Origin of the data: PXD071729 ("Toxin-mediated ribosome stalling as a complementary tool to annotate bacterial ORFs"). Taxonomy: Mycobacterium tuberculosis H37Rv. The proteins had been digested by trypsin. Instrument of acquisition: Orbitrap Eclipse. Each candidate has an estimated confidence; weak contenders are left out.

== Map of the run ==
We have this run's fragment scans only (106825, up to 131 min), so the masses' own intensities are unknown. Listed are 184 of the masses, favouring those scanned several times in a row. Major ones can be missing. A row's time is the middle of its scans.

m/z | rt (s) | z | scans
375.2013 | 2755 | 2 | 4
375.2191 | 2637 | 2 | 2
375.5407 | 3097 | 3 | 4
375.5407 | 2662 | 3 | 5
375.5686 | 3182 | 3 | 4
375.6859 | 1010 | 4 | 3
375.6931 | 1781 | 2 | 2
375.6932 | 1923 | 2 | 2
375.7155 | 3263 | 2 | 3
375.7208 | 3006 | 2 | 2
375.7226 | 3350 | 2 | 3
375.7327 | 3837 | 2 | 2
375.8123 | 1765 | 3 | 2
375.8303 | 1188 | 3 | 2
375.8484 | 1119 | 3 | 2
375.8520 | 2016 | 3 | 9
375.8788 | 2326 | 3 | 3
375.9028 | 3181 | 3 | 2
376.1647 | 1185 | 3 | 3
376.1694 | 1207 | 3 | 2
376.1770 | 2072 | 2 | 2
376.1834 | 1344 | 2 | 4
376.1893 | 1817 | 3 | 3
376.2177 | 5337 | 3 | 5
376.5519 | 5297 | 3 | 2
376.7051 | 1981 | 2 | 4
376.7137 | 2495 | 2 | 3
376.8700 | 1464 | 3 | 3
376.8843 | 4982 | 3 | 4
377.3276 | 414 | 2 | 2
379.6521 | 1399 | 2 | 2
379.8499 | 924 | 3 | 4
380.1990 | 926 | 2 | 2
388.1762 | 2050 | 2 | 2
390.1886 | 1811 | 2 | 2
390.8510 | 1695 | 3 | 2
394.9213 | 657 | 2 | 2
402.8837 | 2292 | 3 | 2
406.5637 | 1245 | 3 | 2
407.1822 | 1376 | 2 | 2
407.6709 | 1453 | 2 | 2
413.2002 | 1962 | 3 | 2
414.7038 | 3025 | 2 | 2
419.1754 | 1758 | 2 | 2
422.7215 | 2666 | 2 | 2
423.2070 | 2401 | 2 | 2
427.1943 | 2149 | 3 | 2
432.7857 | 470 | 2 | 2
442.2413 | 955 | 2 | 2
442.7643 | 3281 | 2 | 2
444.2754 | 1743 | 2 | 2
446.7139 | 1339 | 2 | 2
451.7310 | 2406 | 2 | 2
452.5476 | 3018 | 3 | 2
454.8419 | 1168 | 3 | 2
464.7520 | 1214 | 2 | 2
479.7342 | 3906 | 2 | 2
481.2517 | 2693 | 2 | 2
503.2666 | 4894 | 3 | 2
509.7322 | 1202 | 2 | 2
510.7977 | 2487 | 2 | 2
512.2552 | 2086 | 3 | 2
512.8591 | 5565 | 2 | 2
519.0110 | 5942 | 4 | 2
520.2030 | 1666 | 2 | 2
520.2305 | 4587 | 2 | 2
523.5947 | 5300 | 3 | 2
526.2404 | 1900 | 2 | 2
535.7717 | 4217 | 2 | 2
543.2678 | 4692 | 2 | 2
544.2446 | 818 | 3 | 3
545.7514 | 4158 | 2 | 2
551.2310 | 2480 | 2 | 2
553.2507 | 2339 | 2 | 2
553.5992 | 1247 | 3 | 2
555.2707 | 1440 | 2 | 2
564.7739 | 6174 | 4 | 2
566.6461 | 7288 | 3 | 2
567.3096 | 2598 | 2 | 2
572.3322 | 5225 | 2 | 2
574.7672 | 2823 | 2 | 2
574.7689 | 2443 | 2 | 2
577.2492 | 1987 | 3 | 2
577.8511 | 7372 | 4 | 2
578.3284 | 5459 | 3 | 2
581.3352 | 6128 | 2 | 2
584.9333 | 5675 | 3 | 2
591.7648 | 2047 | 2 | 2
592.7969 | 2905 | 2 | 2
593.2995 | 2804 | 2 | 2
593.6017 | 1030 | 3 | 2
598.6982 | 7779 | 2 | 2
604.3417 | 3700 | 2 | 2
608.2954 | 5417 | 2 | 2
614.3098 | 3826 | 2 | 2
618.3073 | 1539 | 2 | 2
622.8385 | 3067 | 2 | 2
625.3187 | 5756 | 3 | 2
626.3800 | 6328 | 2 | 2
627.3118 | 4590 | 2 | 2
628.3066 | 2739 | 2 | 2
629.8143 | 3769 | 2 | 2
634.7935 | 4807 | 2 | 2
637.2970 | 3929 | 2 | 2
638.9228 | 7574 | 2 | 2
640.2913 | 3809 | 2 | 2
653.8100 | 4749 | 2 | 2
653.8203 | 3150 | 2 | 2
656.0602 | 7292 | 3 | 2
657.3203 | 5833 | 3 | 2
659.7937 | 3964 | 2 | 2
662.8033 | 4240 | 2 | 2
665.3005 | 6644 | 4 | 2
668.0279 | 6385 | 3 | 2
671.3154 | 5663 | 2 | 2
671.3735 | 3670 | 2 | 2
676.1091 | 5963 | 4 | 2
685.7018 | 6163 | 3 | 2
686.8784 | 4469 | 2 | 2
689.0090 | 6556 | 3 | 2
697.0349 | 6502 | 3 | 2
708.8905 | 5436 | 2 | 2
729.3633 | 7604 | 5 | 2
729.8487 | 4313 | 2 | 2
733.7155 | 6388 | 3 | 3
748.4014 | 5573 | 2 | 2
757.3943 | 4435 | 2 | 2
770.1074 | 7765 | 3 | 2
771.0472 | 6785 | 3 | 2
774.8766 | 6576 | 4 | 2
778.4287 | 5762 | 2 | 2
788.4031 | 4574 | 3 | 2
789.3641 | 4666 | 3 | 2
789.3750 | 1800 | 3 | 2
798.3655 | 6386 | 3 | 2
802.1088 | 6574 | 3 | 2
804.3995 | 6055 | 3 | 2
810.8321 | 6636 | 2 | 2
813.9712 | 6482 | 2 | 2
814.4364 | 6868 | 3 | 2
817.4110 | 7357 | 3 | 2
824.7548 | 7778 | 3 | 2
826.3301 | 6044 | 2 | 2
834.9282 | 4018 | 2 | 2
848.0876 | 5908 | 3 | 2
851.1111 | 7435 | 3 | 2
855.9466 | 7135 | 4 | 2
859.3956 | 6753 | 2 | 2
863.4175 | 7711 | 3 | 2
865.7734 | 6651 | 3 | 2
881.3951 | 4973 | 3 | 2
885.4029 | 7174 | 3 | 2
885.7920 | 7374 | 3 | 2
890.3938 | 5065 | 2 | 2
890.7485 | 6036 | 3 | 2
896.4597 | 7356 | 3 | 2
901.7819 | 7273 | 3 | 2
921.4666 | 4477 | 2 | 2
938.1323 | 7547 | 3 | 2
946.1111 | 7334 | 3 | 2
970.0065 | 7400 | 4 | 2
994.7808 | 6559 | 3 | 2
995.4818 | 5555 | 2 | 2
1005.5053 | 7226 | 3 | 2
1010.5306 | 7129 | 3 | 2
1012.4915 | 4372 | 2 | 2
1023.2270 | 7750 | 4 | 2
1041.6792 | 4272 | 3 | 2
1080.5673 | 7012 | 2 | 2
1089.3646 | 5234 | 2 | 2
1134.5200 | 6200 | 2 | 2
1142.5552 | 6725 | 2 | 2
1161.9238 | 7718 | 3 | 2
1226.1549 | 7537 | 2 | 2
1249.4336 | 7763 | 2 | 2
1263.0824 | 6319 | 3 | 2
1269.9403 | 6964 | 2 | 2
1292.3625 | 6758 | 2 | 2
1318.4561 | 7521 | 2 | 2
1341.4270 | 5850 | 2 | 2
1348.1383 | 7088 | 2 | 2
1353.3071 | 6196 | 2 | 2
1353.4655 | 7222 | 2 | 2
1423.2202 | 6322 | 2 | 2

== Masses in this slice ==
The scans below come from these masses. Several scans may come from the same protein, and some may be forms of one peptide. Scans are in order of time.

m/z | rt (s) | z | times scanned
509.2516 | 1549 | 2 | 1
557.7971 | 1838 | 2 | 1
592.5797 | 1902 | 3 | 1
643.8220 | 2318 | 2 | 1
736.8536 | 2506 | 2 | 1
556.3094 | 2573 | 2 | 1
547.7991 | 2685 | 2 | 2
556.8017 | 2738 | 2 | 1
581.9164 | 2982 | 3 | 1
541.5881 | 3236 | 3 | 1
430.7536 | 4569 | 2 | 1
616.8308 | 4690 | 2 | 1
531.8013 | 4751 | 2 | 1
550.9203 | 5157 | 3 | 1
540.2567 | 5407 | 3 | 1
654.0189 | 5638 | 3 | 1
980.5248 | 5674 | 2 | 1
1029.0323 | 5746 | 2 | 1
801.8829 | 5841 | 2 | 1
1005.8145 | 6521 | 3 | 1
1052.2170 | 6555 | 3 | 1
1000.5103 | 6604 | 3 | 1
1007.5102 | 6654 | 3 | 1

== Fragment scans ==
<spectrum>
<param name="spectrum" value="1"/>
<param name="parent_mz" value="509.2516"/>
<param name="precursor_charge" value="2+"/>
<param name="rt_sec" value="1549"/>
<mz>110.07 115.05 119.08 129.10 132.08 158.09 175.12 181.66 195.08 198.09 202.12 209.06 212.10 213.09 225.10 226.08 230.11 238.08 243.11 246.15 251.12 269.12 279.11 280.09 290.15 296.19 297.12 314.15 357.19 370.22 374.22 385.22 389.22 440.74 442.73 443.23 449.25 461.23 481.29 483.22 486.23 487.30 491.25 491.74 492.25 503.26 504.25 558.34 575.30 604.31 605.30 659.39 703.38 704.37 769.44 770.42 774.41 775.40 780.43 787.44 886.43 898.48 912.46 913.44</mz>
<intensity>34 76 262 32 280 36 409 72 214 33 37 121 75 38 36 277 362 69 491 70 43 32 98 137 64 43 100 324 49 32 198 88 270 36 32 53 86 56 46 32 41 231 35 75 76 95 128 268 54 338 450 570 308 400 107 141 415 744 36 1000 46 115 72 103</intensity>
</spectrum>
Proposed peptide: NQAVTN(+0.98)VDR, very strong, 98%
From: Chaperone protein DnaK (dnaK, P9WMJ9)
Annotation:
158.09	y1-NH3
175.12	y1
225.10	b2-H2O
226.08	b2-NH3
243.11	b2
290.15	y2
297.12	b3-NH3
314.15	b3
389.22	y3
443.23	y8-H2O++
486.23	y4-H2O
504.25	y4
605.30	y5
704.37	y6
775.40	y7
886.43	y8-NH3

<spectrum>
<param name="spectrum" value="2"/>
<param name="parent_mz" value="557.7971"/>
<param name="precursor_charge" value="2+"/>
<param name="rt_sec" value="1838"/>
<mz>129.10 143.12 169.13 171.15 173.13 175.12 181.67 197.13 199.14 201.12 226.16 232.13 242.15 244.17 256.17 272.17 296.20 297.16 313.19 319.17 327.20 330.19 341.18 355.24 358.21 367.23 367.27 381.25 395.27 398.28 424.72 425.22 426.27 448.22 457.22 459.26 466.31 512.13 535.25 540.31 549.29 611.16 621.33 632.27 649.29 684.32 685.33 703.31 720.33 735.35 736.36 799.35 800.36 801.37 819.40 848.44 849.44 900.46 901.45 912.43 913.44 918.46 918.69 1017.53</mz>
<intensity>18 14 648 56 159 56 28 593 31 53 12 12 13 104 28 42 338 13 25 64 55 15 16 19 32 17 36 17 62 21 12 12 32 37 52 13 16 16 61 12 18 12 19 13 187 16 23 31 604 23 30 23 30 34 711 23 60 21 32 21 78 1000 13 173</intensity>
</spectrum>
Proposed peptide: PVVVANSEGSR, very strong, 99%
From: Chaperone protein DnaK (dnaK, P9WMJ9)
Annotation:
169.13	a2
171.15	int(VV-CO)
175.12	y1
197.13	b2
199.14	int(VV)
296.20	b3
319.17	y3
367.27	a4
395.27	b4
448.22	y4
535.25	y5
549.29	parent-NH3++
632.27	y6-NH3
649.29	y6
703.31	y7-NH3
720.33	y7
819.40	y8
900.46	y9-H2O
901.45	y9-NH3
918.46	y9
1017.53	y10

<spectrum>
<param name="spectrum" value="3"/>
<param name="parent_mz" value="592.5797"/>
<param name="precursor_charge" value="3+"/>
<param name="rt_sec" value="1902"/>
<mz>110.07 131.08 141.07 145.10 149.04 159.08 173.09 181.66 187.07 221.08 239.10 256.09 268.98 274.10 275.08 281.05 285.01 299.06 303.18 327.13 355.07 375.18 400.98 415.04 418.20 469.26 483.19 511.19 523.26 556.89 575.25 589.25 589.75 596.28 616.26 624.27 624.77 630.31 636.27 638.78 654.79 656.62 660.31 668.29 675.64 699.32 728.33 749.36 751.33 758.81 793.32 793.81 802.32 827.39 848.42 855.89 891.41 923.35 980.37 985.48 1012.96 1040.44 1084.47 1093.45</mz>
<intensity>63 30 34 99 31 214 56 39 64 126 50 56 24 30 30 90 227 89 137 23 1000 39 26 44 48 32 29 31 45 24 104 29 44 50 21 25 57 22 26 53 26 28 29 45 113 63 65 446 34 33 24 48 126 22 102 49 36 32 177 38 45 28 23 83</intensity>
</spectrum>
Proposed peptide: ATSGDNHLGGDDW(+31.99)DQR, strong, 90%
From: Chaperone protein DnaK (dnaK, P9WMJ9)
Annotation:
110.07	Imm-H
145.10	a2
173.09	b2
303.18	y2
418.20	y3
636.27	y4
758.81	y13++
793.32	y14-H2O++
793.81	y14-NH3++
802.32	y14++
923.35	y7
980.37	y8
1093.45	y9

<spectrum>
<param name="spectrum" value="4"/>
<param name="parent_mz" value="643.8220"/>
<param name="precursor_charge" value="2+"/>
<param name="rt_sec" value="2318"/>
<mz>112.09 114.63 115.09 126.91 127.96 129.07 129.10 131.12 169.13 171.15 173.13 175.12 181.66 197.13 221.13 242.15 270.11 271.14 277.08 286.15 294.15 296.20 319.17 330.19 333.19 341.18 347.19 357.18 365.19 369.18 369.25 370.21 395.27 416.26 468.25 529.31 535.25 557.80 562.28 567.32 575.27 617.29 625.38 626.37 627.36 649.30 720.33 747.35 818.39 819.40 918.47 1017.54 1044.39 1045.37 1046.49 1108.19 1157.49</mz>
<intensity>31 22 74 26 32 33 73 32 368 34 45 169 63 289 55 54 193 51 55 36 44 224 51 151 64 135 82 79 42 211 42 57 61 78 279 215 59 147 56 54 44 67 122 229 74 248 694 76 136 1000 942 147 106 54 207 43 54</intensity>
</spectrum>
Compared with scan 2, the neutral mass is about 172.05 Da heavier. Shared peaks include scan 2's y1, y3, y5, y6, y7, y8, y9 and y10. Shifted by that mass: scan 2's b2 to 369.18 (b4 here), b3 to 468.25 (b5 here), b4 to 567.32 (b6 here).
Proposed peptide: GDPVVVANSEGSR, very strong, 99%
From: Chaperone protein DnaK (dnaK, P9WMJ9)
Annotation:
112.09	Imm-R-NH3
169.13	int(PV-CO)
175.12	y1
197.13	int(PV)
270.11	b3
296.20	int(PVV)
319.17	y3
341.18	a4
369.18	b4
369.25	int(VVVA)
395.27	int(PVVV)
468.25	b5
535.25	y5
557.80	y11++
567.32	b6
649.30	y6
720.33	y7
819.40	y8
918.47	y9
1017.54	y10

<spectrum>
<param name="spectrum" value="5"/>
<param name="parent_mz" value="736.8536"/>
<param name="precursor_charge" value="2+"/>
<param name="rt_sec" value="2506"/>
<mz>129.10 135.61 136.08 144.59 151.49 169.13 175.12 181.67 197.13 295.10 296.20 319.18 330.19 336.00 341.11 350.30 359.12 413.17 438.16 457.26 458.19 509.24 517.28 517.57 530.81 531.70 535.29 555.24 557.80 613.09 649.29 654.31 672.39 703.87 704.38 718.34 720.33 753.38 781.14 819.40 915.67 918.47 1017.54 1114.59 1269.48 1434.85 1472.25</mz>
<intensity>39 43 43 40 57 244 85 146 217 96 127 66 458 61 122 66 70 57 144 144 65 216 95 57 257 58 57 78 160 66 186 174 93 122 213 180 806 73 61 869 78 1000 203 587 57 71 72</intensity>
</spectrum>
Against scan 4, this peptide measures about 186.06 Da heavier. The peaks in common include that scan's y1, y3, y6, y7, y8, y9, y10 and y11++. Moved by the same mass: scan 4's b4 to 555.24 (b6 here), b5 to 654.31 (b7 here), b6 to 753.38 (b8 here).
Proposed peptide: EGGDPVVVANSEGSR, very strong, 99%
From: Chaperone protein DnaK (dnaK, P9WMJ9)
Annotation:
169.13	int(PV-CO)
175.12	y1
197.13	int(PV)
296.20	int(PVV)
319.18	y3
341.11	b4-H2O
359.12	b4
438.16	b5-H2O
555.24	b6
557.80	y11++
649.29	y6
654.31	b7
720.33	y7
753.38	b8
819.40	y8
918.47	y9
1017.54	y10
1114.59	y11

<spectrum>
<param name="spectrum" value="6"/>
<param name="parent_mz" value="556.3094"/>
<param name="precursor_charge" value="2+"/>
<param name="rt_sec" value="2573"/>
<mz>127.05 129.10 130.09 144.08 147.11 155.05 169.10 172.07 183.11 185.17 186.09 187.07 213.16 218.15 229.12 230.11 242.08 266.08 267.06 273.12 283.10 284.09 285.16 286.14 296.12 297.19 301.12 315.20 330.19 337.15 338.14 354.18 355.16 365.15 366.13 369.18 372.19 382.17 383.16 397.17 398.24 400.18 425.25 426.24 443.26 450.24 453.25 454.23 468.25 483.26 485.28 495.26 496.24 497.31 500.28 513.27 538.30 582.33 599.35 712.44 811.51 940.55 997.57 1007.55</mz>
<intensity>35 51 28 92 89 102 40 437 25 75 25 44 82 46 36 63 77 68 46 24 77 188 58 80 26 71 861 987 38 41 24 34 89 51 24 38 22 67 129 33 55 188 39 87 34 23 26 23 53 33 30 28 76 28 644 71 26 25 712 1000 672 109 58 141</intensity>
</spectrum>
Proposed peptide: NGEVLVGQPAK, very strong, 99%
From: Chaperone protein DnaK (dnaK, P9WMJ9)
Annotation:
129.10	y1-H2O
130.09	y1-NH3
144.08	a2
147.11	y1
155.05	b2-NH3
169.10	int(PA)
172.07	b2
185.17	int(VL-CO)
186.09	int(GQ)
187.07	int(GE)
213.16	int(VL)
218.15	y2
229.12	int(EV)
273.12	a3
283.10	b3-H2O
284.09	b3-NH3
285.16	int(VGQ)
286.14	int(GEV)
297.19	y3-H2O
301.12	b3
315.20	y3
354.18	int(GQPA)
372.19	a4
382.17	b4-H2O
383.16	b4-NH3
398.24	int(LVGQ)
400.18	b4
425.25	y4-H2O
426.24	y4-NH3
443.26	y4
483.26	y5-NH3
485.28	a5
495.26	b5-H2O
496.24	b5-NH3
500.28	y5
513.27	b5
582.33	y6-NH3
599.35	y6
712.44	y7
811.51	y8
940.55	y9
997.57	y10

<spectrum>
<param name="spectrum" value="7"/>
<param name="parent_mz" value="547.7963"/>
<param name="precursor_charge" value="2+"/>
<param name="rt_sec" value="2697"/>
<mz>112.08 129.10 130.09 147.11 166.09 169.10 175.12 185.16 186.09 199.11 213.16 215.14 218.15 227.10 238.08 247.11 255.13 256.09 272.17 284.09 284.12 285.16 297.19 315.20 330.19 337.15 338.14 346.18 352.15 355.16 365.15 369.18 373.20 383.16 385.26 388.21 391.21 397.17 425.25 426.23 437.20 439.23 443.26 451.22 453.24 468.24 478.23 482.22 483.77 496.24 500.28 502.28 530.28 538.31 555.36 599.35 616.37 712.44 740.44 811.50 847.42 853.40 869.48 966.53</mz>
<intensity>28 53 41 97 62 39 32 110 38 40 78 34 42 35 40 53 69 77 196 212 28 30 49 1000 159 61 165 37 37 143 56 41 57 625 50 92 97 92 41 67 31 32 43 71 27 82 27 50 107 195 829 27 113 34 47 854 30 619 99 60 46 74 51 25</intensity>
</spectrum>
Against scan 6, the neutral mass is about 17.03 Da lighter. Recurring here: that scan's y1, y2, y3, y4, y5, y6, y7 and y8. Shifted by that mass: scan 6's b3 to 284.09, b4 to 383.16, b5 to 496.24.
Proposed peptide: N(-17.03)GEVLVGQPAK, moderate, 70%
From: Chaperone protein DnaK (dnaK, P9WMJ9), if the peptide is right
Annotation:
129.10	y1-H2O
130.09	y1-NH3
147.11	y1
169.10	int(PA)
185.16	int(VL-CO)
186.09	int(GQ)
213.16	int(VL)
218.15	y2
256.09	a3
284.09	b3
285.16	int(VGQ)
297.19	y3-H2O
315.20	y3
355.16	a4
365.15	b4-H2O
383.16	b4
425.25	y4-H2O
426.23	y4-NH3
443.26	y4
468.24	a5
478.23	b5-H2O
496.24	b5
500.28	y5
599.35	y6
712.44	y7
811.50	y8

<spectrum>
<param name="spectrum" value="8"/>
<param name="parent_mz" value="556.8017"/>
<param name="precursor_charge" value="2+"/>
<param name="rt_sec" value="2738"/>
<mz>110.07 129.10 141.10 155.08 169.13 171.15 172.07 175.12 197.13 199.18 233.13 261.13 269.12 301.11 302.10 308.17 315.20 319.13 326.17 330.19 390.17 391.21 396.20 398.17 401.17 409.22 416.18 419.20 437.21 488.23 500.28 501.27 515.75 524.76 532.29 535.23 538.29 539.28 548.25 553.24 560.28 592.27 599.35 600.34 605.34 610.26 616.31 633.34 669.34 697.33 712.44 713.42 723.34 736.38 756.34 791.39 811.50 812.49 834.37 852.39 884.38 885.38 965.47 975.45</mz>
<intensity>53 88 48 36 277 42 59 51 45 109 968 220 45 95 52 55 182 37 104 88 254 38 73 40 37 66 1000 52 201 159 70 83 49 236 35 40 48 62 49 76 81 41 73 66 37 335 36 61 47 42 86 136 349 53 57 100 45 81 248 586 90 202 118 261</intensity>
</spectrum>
Relative to scan 6, the neutral mass is about 0.98 Da heavier. Shared peaks include scan 6's y3, y5, y6, y7 and y8. Moved by the same mass: that scan's b3 to 302.10, b4 to 401.17.
Proposed peptide: N(+0.98)GEVLVGQPAK, weak, 60%
From: Chaperone protein DnaK (dnaK, P9WMJ9), if the peptide is right
Annotation:
129.10	y1-H2O
302.10	b3
315.20	y3
401.17	b4
500.28	y5
599.35	y6
712.44	y7
811.50	y8

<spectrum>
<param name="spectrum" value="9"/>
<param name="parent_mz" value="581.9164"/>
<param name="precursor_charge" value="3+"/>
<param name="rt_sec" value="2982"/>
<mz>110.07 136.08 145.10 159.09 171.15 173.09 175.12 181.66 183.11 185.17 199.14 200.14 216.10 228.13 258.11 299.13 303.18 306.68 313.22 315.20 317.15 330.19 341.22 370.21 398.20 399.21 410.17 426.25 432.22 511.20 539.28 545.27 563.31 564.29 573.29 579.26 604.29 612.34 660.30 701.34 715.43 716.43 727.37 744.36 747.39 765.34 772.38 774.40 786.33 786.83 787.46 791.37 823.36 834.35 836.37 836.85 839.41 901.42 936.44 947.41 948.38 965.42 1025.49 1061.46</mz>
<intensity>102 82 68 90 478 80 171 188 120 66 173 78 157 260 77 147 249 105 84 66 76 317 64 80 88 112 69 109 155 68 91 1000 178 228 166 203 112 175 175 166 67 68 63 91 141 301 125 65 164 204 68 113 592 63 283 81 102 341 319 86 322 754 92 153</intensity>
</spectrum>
Compared with scan 3, this peptide measures about 31.99 Da lighter. Recurring here: scan 3's b2 and y2. Shifted by that mass, divided by the ion's charge: scan 3's y4 to 604.29, y8 to 948.38, y9 to 1061.46, y14++ to 786.33.
Proposed peptide: ATSGDNHLGGDDWDQR, very strong, 99%
From: Chaperone protein DnaK (dnaK, P9WMJ9)
Annotation:
110.07	Imm-H
145.10	a2
159.09	Imm-W
173.09	b2
175.12	y1
299.13	b4-H2O
303.18	y2
317.15	b4
604.29	y4
786.33	y14++
786.83	y14++ isotope
834.35	y6
836.85	y15++
948.38	y8
1061.46	y9
Probably mixed in: VVEAWM(+15.99)GAER (2+), giving b2 199.14, y4 432.22, y5 579.26, y6 765.34, y7 836.37, y8 965.42

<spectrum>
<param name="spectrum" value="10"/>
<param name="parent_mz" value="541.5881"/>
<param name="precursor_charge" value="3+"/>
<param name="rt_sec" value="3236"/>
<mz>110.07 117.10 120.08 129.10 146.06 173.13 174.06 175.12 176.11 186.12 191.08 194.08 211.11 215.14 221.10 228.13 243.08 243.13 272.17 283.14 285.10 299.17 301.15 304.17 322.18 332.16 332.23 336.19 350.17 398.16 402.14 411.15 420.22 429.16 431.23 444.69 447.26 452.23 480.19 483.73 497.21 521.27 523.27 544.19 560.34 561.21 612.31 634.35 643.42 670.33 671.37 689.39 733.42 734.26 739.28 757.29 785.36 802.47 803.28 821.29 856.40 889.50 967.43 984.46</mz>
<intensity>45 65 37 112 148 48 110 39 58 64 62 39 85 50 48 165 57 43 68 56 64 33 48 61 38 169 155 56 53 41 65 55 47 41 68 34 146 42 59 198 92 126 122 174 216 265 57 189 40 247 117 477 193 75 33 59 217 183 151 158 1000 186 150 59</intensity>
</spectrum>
Proposed peptide: HM(+15.99)GSDW(+3.99)SIEIDGKK, strong, 90%
From: Chaperone protein DnaK (dnaK, P9WMJ9)
Annotation:
110.07	Imm-H
129.10	y1-H2O
221.10	b2-CH4SO
285.10	b2
301.15	int(DGK)
332.23	y3
336.19	y6-H2O++
402.14	b7-H2O++
411.15	b7++
429.16	b4
447.26	y4
480.19	b5-CH4SO
544.19	b5
560.34	y5
671.37	y6-H2O
689.39	y6
734.26	b6
757.29	b7-CH4SO
802.47	y7
803.28	b7-H2O
821.29	b7
889.50	y8

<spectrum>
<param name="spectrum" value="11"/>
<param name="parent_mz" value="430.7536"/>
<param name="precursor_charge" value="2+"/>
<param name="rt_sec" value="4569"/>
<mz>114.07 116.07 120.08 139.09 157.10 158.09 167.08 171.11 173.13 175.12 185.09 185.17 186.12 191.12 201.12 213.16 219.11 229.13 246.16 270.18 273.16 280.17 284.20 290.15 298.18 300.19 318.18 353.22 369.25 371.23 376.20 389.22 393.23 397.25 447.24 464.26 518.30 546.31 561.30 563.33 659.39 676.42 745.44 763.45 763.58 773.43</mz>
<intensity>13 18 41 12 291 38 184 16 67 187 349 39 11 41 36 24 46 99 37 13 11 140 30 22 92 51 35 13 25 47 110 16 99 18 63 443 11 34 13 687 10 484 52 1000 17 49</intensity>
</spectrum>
Proposed peptide: PSIVAFAR, very strong, 99%
From: Chaperone protein DnaK (dnaK, P9WMJ9)
Annotation:
120.08	Imm-F
157.10	a2
158.09	y1-NH3
167.08	b2-H2O
171.11	int(VA)
173.13	int(SI-CO)
175.12	y1
185.09	b2
185.17	int(IV-CO)
191.12	int(AF-CO)
201.12	int(SI)
213.16	int(IV)
219.11	int(AF)
229.13	y2-NH3
246.16	y2
270.18	a3
280.17	b3-H2O
284.20	int(IVA)
290.15	int(AFA)
298.18	b3
300.19	int(SIV)
318.18	int(VAF)
369.25	a4
371.23	int(SIVA)
376.20	y3-NH3
389.22	int(VAFA)
393.23	y3
397.25	b4
447.24	y4-NH3
464.26	y4
546.31	y5-NH3
563.33	y5
659.39	y6-NH3
676.42	y6
745.44	y7-H2O
763.45	y7

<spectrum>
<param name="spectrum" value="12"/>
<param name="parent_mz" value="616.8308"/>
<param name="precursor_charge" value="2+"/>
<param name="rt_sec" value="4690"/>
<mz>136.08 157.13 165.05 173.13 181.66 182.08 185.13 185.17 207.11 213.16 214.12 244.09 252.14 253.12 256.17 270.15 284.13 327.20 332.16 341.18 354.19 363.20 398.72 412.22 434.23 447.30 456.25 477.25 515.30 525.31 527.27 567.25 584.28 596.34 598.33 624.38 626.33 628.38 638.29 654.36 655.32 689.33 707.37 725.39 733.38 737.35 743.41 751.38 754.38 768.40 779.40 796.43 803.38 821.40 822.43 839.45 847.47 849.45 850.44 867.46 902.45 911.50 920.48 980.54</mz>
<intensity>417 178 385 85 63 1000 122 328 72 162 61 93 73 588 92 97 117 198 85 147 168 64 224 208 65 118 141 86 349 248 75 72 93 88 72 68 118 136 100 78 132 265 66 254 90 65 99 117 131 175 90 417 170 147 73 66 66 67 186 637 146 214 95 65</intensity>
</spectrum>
Proposed peptide: IVNEPTAAALAY, very strong, 99%
From: Chaperone protein DnaK (dnaK, P9WMJ9)
Annotation:
136.08	Imm-Y
157.13	int(AL-CO)
182.08	y1
185.13	int(AL)
185.17	a2
213.16	b2
214.12	int(VN)
244.09	int(NE)
252.14	int(PTA-H2O)
253.12	y2
256.17	int(AAL)
270.15	int(PTA)
327.20	b3
341.18	int(PTAA)
412.22	int(PTAAA)
456.25	b4
525.31	int(PTAAAL)
654.36	b6
707.37	b7-H2O
725.39	b7
779.40	b8-NH3
796.43	b8
849.45	b9-H2O
850.44	b9-NH3
867.46	b9
980.54	b10

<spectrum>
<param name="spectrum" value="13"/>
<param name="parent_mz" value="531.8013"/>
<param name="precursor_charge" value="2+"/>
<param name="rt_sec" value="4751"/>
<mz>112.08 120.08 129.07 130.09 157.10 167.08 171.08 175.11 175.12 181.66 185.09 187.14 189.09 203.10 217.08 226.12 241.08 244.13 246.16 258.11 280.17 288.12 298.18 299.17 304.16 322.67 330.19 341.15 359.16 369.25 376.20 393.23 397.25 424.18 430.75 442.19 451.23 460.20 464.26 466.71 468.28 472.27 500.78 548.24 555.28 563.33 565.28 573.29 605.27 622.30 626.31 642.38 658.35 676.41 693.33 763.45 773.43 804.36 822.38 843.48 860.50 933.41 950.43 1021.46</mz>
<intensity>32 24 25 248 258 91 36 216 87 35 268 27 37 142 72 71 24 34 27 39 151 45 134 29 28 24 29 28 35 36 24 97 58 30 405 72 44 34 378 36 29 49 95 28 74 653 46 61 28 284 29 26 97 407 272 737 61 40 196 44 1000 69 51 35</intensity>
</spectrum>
Relative to scan 11, the neutral mass is about 202.10 Da heavier. Recurring here: that scan's y1, y2, y3, y4, y5, y6 and y7.
Proposed peptide: TTPSIVAFAR, very strong, 99%
From: Chaperone protein DnaK (dnaK, P9WMJ9)
Annotation:
120.08	Imm-F
175.11	a2
175.12	y1
185.09	b2-H2O
203.10	b2
246.16	y2
280.17	int(PSI-H2O)
298.18	int(PSI)
376.20	y3-NH3
393.23	y3
397.25	int(PSIV)
430.75	y8++
464.26	y4
468.28	int(PSIVA)
472.27	y9-H2O++
563.33	y5
676.41	y6
763.45	y7
860.50	y8
Probably mixed in: TDAATLAQEAGNFER (3+), giving b2 217.08, b3 288.12, y2 304.16, b4 359.16, y3 451.23, b5 460.20, y4 565.28, b6 573.29, y5 622.30, y6 693.33, y7 822.38, y8 950.43

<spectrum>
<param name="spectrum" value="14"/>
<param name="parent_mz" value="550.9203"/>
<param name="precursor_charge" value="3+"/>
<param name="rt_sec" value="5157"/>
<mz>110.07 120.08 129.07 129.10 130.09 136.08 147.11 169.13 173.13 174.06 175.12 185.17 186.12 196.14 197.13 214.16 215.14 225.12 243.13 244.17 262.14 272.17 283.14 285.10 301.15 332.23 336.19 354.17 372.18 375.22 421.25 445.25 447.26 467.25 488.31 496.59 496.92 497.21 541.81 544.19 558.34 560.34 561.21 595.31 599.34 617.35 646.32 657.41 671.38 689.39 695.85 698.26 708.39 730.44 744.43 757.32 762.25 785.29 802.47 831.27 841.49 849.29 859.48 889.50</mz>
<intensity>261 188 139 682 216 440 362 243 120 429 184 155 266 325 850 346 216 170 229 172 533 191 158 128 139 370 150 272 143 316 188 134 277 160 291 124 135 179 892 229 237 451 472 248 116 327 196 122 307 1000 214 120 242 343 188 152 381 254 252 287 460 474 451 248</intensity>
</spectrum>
Against scan 10, this peptide measures about 28.00 Da heavier. Shared peaks include scan 10's b2, b5, y3, y4, y5, y6, y7 and y8. Shifted by that mass: scan 10's b6 to 762.25, b7 to 849.29.
Proposed peptide: HM(+15.99)GSDW(+31.99)SIEIDGKK, strong, 90%
From: Chaperone protein DnaK (dnaK, P9WMJ9)
Annotation:
110.07	Imm-H
129.10	y1-H2O
130.09	y1-NH3
147.11	y1
285.10	b2
301.15	int(DGK)
332.23	y3
336.19	y6-H2O++
445.25	y8++
447.26	y4
544.19	b5
560.34	y5
646.32	y11-H2O++
671.38	y6-H2O
689.39	y6
698.26	b6-CH4SO
762.25	b6
785.29	b7-CH4SO
802.47	y7
831.27	b7-H2O
849.29	b7
889.50	y8

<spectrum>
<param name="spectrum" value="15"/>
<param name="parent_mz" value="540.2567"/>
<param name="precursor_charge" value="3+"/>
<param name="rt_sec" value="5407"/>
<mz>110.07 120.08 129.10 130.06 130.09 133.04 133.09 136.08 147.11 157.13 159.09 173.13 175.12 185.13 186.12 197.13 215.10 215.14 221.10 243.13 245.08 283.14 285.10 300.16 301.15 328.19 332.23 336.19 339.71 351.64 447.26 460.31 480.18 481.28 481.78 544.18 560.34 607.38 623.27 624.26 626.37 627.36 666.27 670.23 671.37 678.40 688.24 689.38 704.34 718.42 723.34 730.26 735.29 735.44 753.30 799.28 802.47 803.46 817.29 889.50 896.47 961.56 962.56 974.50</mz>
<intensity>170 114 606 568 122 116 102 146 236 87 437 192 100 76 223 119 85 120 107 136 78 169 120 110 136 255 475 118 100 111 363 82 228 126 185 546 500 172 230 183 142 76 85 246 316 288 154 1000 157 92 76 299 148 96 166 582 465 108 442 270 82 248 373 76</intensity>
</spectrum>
Relative to scan 10, this peptide measures about 3.99 Da lighter. Shared peaks include scan 10's b2, b5, y3, y4, y5, y6, y7 and y8. Moved by the same mass: that scan's b6 to 730.26, b7 to 817.29.
Proposed peptide: HM(+15.99)GSDWSIEIDGKK, very strong, 99%
From: Chaperone protein DnaK (dnaK, P9WMJ9)
Annotation:
110.07	Imm-H
129.10	y1-H2O
130.09	y1-NH3
147.11	y1
159.09	Imm-W
186.12	int(GK)
215.14	int(IE-CO)
221.10	b2-CH4SO
243.13	int(IE)
285.10	b2
301.15	int(DGK)
332.23	y3
336.19	y6-H2O++
447.26	y4
480.18	b5-CH4SO
544.18	b5
560.34	y5
666.27	b6-CH4SO
671.37	y6-H2O
689.38	y6
730.26	b6
753.30	b7-CH4SO
799.28	b7-H2O
802.47	y7
817.29	b7
889.50	y8
Probably mixed in: DKYTDVC(+57.02)QFTLVK (3+), giving y4 460.31, y5 607.38, b5 623.27, y6 735.44

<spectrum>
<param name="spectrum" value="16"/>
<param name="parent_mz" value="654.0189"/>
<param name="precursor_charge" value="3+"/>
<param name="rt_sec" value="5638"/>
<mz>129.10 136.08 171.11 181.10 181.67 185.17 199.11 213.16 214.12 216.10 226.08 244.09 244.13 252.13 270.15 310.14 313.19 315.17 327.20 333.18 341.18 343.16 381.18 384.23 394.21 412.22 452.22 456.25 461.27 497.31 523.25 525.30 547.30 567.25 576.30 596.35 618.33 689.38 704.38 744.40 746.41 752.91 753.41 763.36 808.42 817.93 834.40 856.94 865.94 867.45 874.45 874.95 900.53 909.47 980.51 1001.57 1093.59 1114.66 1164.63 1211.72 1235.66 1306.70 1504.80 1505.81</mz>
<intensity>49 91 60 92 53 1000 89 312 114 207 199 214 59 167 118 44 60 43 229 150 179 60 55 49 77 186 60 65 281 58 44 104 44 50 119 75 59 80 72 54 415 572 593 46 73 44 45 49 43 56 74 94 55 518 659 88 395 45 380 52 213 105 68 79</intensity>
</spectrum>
Compared with scan 12, the neutral mass is about 727.39 Da heavier. The peaks in common include that scan's b2, b3, b4 and b9. Shifted by that mass: scan 12's y1 to 909.47 (y8 here), y2 to 980.51 (y9 here).
Proposed peptide: IVNEPTAAALAYGLDKGEK, very strong, 99%
From: Chaperone protein DnaK (dnaK, P9WMJ9)
Annotation:
129.10	y1-H2O
136.08	Imm-Y
171.11	int(GL)
181.10	int(PT-H2O)
185.17	a2
199.11	int(PT)
213.16	b2
214.12	int(VN)
216.10	int(NE-CO)
226.08	int(NE-H2O)
244.09	int(NE)
244.13	int(DK)
252.13	int(PTA-H2O)
270.15	int(PTA)
315.17	y3-H2O
327.20	b3
333.18	y3
341.18	int(PTAA)
343.16	int(VNE)
412.22	int(PTAAA)
456.25	b4
461.27	y4
525.30	int(PTAAAL)
547.30	y10++
576.30	y5
618.33	y12++
689.38	y6
704.38	y14++
746.41	y7
752.91	y15++
753.41	y15++ isotope
808.42	y16-H2O++
865.94	y17-NH3++
867.45	b9
874.45	y17++
874.95	y17++ isotope
909.47	y8
980.51	y9
1093.59	y10
1164.63	y11
1235.66	y12
1306.70	y13
1504.80	y15
1505.81	y15 isotope

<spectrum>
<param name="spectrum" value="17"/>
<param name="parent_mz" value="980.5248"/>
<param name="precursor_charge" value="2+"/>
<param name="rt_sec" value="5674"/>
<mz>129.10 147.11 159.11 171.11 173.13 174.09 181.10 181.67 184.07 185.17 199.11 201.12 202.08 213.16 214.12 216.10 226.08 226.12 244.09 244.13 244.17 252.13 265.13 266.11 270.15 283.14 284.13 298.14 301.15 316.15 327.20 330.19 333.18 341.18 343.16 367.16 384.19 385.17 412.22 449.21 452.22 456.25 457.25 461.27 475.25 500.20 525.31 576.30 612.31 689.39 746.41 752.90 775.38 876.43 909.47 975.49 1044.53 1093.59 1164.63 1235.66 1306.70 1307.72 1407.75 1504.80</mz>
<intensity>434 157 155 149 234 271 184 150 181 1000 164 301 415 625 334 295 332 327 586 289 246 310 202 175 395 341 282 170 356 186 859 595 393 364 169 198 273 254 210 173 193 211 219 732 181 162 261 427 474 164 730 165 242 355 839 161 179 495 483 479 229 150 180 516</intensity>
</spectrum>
The same neutral mass as scan 16, at another charge. Shared peaks include that scan's y7, y8, y10, y11, y12, y13, y15 and y15++.
Proposed peptide: IVNEPTAAALAYGLDKGEK, very strong, 99%
From: Chaperone protein DnaK (dnaK, P9WMJ9)
Annotation:
129.10	y1-H2O
147.11	y1
171.11	int(GL)
181.10	int(PT-H2O)
185.17	a2
199.11	int(PT)
213.16	b2
214.12	int(VN)
216.10	int(NE-CO)
226.08	int(NE-H2O)
244.09	int(NE)
244.13	int(DK)
252.13	int(PTA-H2O)
270.15	int(PTA)
301.15	int(DKG)
316.15	y3-NH3
327.20	b3
333.18	y3
341.18	int(PTAA)
343.16	int(VNE)
412.22	int(PTAAA)
449.21	int(YGLD)
456.25	b4
461.27	y4
525.31	int(PTAAAL)
576.30	y5
689.39	y6
746.41	y7
752.90	y15++
909.47	y8
1093.59	y10
1164.63	y11
1235.66	y12
1306.70	y13
1407.75	y14
1504.80	y15

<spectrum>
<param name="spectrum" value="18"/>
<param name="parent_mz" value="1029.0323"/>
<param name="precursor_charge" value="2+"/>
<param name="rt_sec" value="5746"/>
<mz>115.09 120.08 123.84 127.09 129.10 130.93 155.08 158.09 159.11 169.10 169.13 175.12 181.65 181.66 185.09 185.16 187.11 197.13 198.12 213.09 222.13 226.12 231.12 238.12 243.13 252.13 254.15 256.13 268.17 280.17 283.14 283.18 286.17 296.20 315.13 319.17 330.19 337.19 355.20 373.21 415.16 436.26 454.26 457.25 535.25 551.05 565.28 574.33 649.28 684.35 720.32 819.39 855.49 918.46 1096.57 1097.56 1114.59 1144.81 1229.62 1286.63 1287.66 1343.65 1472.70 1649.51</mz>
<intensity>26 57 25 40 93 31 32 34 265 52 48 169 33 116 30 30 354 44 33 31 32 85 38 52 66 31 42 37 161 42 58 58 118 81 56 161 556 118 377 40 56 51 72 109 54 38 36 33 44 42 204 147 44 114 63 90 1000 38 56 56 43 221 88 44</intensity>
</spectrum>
Relative to scan 5, the neutral mass is about 584.36 Da heavier. The peaks in common include that scan's y1, y3, y6, y7, y8, y9 and y11.
Proposed peptide: SVVSVLEGGDPVVVANSEGSR, very strong, 99%
From: Chaperone protein DnaK (dnaK, P9WMJ9)
Annotation:
158.09	y1-NH3
159.11	a2
169.10	b2-H2O
169.13	int(PV-CO)
175.12	y1
185.09	int(DP-CO)
187.11	b2
197.13	int(PV)
213.09	int(DP)
243.13	int(LE)
268.17	b3-H2O
286.17	b3
296.20	int(PVV)
319.17	y3
355.20	b4-H2O
373.21	b4
454.26	b5-H2O
535.25	y5
649.28	y6
720.32	y7
819.39	y8
918.46	y9
1096.57	y11-H2O
1097.56	y11-NH3
1114.59	y11
1229.62	y12
1286.63	y13
1343.65	y14
1472.70	y15

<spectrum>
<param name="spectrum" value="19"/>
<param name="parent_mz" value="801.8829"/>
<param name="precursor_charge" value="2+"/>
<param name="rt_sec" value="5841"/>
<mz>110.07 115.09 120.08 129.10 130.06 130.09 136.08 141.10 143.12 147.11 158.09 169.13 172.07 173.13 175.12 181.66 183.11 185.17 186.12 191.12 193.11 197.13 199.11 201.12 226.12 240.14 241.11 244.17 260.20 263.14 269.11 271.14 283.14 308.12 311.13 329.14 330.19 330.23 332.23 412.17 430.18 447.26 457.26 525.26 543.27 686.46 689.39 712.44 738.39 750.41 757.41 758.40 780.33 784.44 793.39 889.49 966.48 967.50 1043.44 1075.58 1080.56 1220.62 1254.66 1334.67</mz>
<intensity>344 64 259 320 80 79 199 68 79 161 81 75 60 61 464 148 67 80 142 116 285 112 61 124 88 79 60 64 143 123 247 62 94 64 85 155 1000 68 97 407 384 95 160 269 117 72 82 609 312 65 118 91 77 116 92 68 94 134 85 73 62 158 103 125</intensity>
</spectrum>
Against scan 15, this peptide measures about 16.00 Da lighter. Recurring here: scan 15's y1, y3, y4, y6 and y8. Shifted by that mass: that scan's b2 to 269.11.
Proposed peptide: HMGSDWSIEIDGKK, very strong, 99%
From: Chaperone protein DnaK (dnaK, P9WMJ9)
Annotation:
110.07	Imm-H
129.10	y1-H2O
130.09	y1-NH3
147.11	y1
241.11	a2
269.11	b2
308.12	b3-H2O
332.23	y3
447.26	y4
689.39	y6
784.44	y7-H2O
889.49	y8
1043.44	b9
1075.58	y9
1334.67	y12

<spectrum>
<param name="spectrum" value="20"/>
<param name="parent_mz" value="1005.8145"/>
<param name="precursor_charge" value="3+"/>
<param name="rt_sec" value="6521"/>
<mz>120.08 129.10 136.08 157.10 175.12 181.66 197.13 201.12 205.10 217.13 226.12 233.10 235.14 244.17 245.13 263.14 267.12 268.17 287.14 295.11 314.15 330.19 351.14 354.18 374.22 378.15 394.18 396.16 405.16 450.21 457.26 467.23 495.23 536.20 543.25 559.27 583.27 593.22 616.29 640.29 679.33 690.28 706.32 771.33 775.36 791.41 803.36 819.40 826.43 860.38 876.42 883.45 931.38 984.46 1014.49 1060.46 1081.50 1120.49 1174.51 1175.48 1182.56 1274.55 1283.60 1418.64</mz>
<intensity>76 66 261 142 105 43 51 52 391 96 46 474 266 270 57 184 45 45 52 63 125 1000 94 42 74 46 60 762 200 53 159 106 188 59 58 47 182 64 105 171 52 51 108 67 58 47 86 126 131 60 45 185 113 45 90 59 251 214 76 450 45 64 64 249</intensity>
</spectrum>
Proposed peptide: RDAEAYLGEDITDAVITTPAYFNDAQR, strong, 90%
From: Chaperone protein DnaK (dnaK, P9WMJ9)
Annotation:
120.08	Imm-F
136.08	Imm-Y
175.12	y1
245.13	y4++
374.22	y3
543.25	b5
583.27	y10-NH3++
706.32	b6
791.41	a7
819.40	b7
876.42	b8
984.46	y8
1081.50	y9
1120.49	b10
1182.56	y10
1283.60	y11
Probably mixed in: TMYVVPFC(+57.02)MGPLGAEDPK (2+), giving b2 233.10, y2 244.17, b3 396.16, b4 495.23, y8 826.43, y9 883.45, y13 1418.64

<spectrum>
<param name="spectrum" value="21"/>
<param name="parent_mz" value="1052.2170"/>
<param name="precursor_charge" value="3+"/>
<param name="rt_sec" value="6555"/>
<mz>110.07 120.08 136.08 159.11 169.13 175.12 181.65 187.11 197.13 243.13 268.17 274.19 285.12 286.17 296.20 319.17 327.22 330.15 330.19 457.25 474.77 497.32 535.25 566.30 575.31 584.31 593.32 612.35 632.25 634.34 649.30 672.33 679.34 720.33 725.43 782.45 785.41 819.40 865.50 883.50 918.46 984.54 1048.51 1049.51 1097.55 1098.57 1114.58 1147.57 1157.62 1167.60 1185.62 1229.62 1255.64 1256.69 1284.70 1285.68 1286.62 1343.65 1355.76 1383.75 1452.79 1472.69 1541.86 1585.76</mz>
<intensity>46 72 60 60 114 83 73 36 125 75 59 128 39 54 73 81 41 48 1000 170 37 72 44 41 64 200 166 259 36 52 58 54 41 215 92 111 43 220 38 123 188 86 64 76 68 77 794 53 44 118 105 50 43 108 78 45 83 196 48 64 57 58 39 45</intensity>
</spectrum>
Against scan 18, the neutral mass is about 1097.58 Da heavier. Shared peaks include scan 18's y7, y8, y9, y11, y12, y13, y14 and y15. Shifted by that mass: scan 18's b2 to 1284.70 (b13 here), b3 to 1383.75 (b14 here).
Proposed peptide: RAVGIDLGTTNSVVSVLEGGDPVVVANSEGSR, very strong, 99%
From: Chaperone protein DnaK (dnaK, P9WMJ9)
Annotation:
159.11	int(SV-CO)
169.13	int(PV-CO)
175.12	y1
187.11	int(SV)
197.13	int(PV)
243.13	int(LE)
296.20	int(PVV)
319.17	y3
327.22	b3
497.32	b5
535.25	y5
584.31	b12-H2O++
593.32	b12++
612.35	b6
634.34	b13-NH3++
649.30	y6
672.33	y14++
720.33	y7
725.43	b7
782.45	b8
819.40	y8
865.50	b9-H2O
883.50	b9
918.46	y9
984.54	b10
1097.55	y11-NH3
1114.58	y11
1167.60	b12-H2O
1185.62	b12
1229.62	y12
1256.69	a13
1284.70	b13
1286.62	y13
1343.65	y14
1355.76	a14
1383.75	b14
1452.79	b15-H2O
1472.69	y15

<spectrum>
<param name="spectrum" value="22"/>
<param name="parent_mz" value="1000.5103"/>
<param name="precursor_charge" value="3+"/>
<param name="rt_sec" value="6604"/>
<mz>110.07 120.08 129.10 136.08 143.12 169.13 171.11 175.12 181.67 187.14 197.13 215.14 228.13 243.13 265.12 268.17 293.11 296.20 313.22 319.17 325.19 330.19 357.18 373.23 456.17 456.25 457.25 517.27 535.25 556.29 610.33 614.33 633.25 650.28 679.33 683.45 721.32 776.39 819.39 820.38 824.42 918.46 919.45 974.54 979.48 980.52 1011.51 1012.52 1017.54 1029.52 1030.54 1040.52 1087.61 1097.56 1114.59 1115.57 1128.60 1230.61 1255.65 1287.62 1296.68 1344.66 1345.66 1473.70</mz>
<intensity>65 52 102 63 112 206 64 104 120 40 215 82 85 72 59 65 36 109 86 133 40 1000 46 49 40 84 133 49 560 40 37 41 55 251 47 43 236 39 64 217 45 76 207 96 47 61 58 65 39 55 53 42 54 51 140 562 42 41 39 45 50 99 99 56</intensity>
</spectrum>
Relative to scan 21, the neutral mass is about 155.12 Da lighter. The peaks in common include scan 21's y1, y3 and y5.
Proposed peptide: AVGIDLGTTNSVVSVLEGGDPVVVAN(+0.98)SEGSR, very strong, 99%
From: Chaperone protein DnaK (dnaK, P9WMJ9)
Annotation:
143.12	a2
169.13	int(PV-CO)
171.11	b2
175.12	y1
197.13	int(PV)
215.14	int(LE-CO)
228.13	b3
243.13	int(LE)
296.20	int(PVV)
319.17	y3
357.18	int(LEGG)
456.25	b5
535.25	y5
633.25	y6-NH3
650.28	y6
721.32	y7
820.38	y8
919.45	y9
1011.51	b11-H2O
1012.52	b11-NH3
1029.52	b11
1097.56	y11-H2O
1115.57	y11
1128.60	b12
1230.61	y12
1287.62	y13
1296.68	b14-H2O
1344.66	y14
1345.66	y14 isotope
1473.70	y15

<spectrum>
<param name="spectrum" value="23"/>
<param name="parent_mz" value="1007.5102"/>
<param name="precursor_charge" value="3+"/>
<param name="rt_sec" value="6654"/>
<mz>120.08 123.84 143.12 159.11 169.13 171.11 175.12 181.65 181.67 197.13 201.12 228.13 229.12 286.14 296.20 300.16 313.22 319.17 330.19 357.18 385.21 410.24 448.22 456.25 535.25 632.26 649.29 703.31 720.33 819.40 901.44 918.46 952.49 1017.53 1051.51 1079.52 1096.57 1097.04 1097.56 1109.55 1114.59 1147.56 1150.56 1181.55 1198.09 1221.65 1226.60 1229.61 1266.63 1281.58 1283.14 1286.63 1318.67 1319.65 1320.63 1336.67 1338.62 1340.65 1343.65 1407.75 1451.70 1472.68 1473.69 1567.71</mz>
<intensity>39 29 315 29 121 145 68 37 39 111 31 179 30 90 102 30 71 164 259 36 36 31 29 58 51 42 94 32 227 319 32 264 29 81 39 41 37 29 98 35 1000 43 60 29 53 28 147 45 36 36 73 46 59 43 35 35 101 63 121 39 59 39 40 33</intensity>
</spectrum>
Proposed peptide: no confident match

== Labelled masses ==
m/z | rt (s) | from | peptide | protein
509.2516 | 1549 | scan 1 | NQAVTN(+0.98)VDR | dnaK
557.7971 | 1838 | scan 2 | PVVVANSEGSR | dnaK
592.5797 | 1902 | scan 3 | ATSGDNHLGGDDW(+31.99)DQR | dnaK
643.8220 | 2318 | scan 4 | GDPVVVANSEGSR | dnaK
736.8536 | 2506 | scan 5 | EGGDPVVVANSEGSR | dnaK
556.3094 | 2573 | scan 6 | NGEVLVGQPAK | dnaK
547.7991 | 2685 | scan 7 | N(-17.03)GEVLVGQPAK (uncertain) | dnaK, if the peptide is right
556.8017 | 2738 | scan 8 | N(+0.98)GEVLVGQPAK (uncertain) | dnaK, if the peptide is right
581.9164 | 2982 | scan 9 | ATSGDNHLGGDDWDQR | dnaK
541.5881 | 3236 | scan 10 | HM(+15.99)GSDW(+3.99)SIEIDGKK | dnaK
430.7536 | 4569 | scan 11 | PSIVAFAR | dnaK
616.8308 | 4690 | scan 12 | IVNEPTAAALAY | dnaK
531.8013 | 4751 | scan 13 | TTPSIVAFAR | dnaK
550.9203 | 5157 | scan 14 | HM(+15.99)GSDW(+31.99)SIEIDGKK | dnaK
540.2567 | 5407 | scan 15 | HM(+15.99)GSDWSIEIDGKK | dnaK
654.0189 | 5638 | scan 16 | IVNEPTAAALAYGLDKGEK | dnaK
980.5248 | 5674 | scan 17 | IVNEPTAAALAYGLDKGEK | dnaK
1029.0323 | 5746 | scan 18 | SVVSVLEGGDPVVVANSEGSR | dnaK
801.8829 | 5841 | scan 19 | HMGSDWSIEIDGKK | dnaK
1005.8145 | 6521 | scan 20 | RDAEAYLGEDITDAVITTPAYFNDAQR | dnaK
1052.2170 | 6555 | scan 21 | RAVGIDLGTTNSVVSVLEGGDPVVVANSEGSR | dnaK
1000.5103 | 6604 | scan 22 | AVGIDLGTTNSVVSVLEGGDPVVVAN(+0.98)SEGSR | dnaK
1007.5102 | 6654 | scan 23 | not assigned | -

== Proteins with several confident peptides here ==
- Scans 1, 2, 3, 4, 5, 6, 9, 10, 11, 12, 13, 14, 15, 16, 17, 18, 19, 20, 21 and 22: 15 peptides of Chaperone protein DnaK (dnaK, P9WMJ9). These scans cover residues 3-64, 72-85, 101-127, 144-162 and 192-207 of its 625 residues. Scans 7 and 8 may belong here too.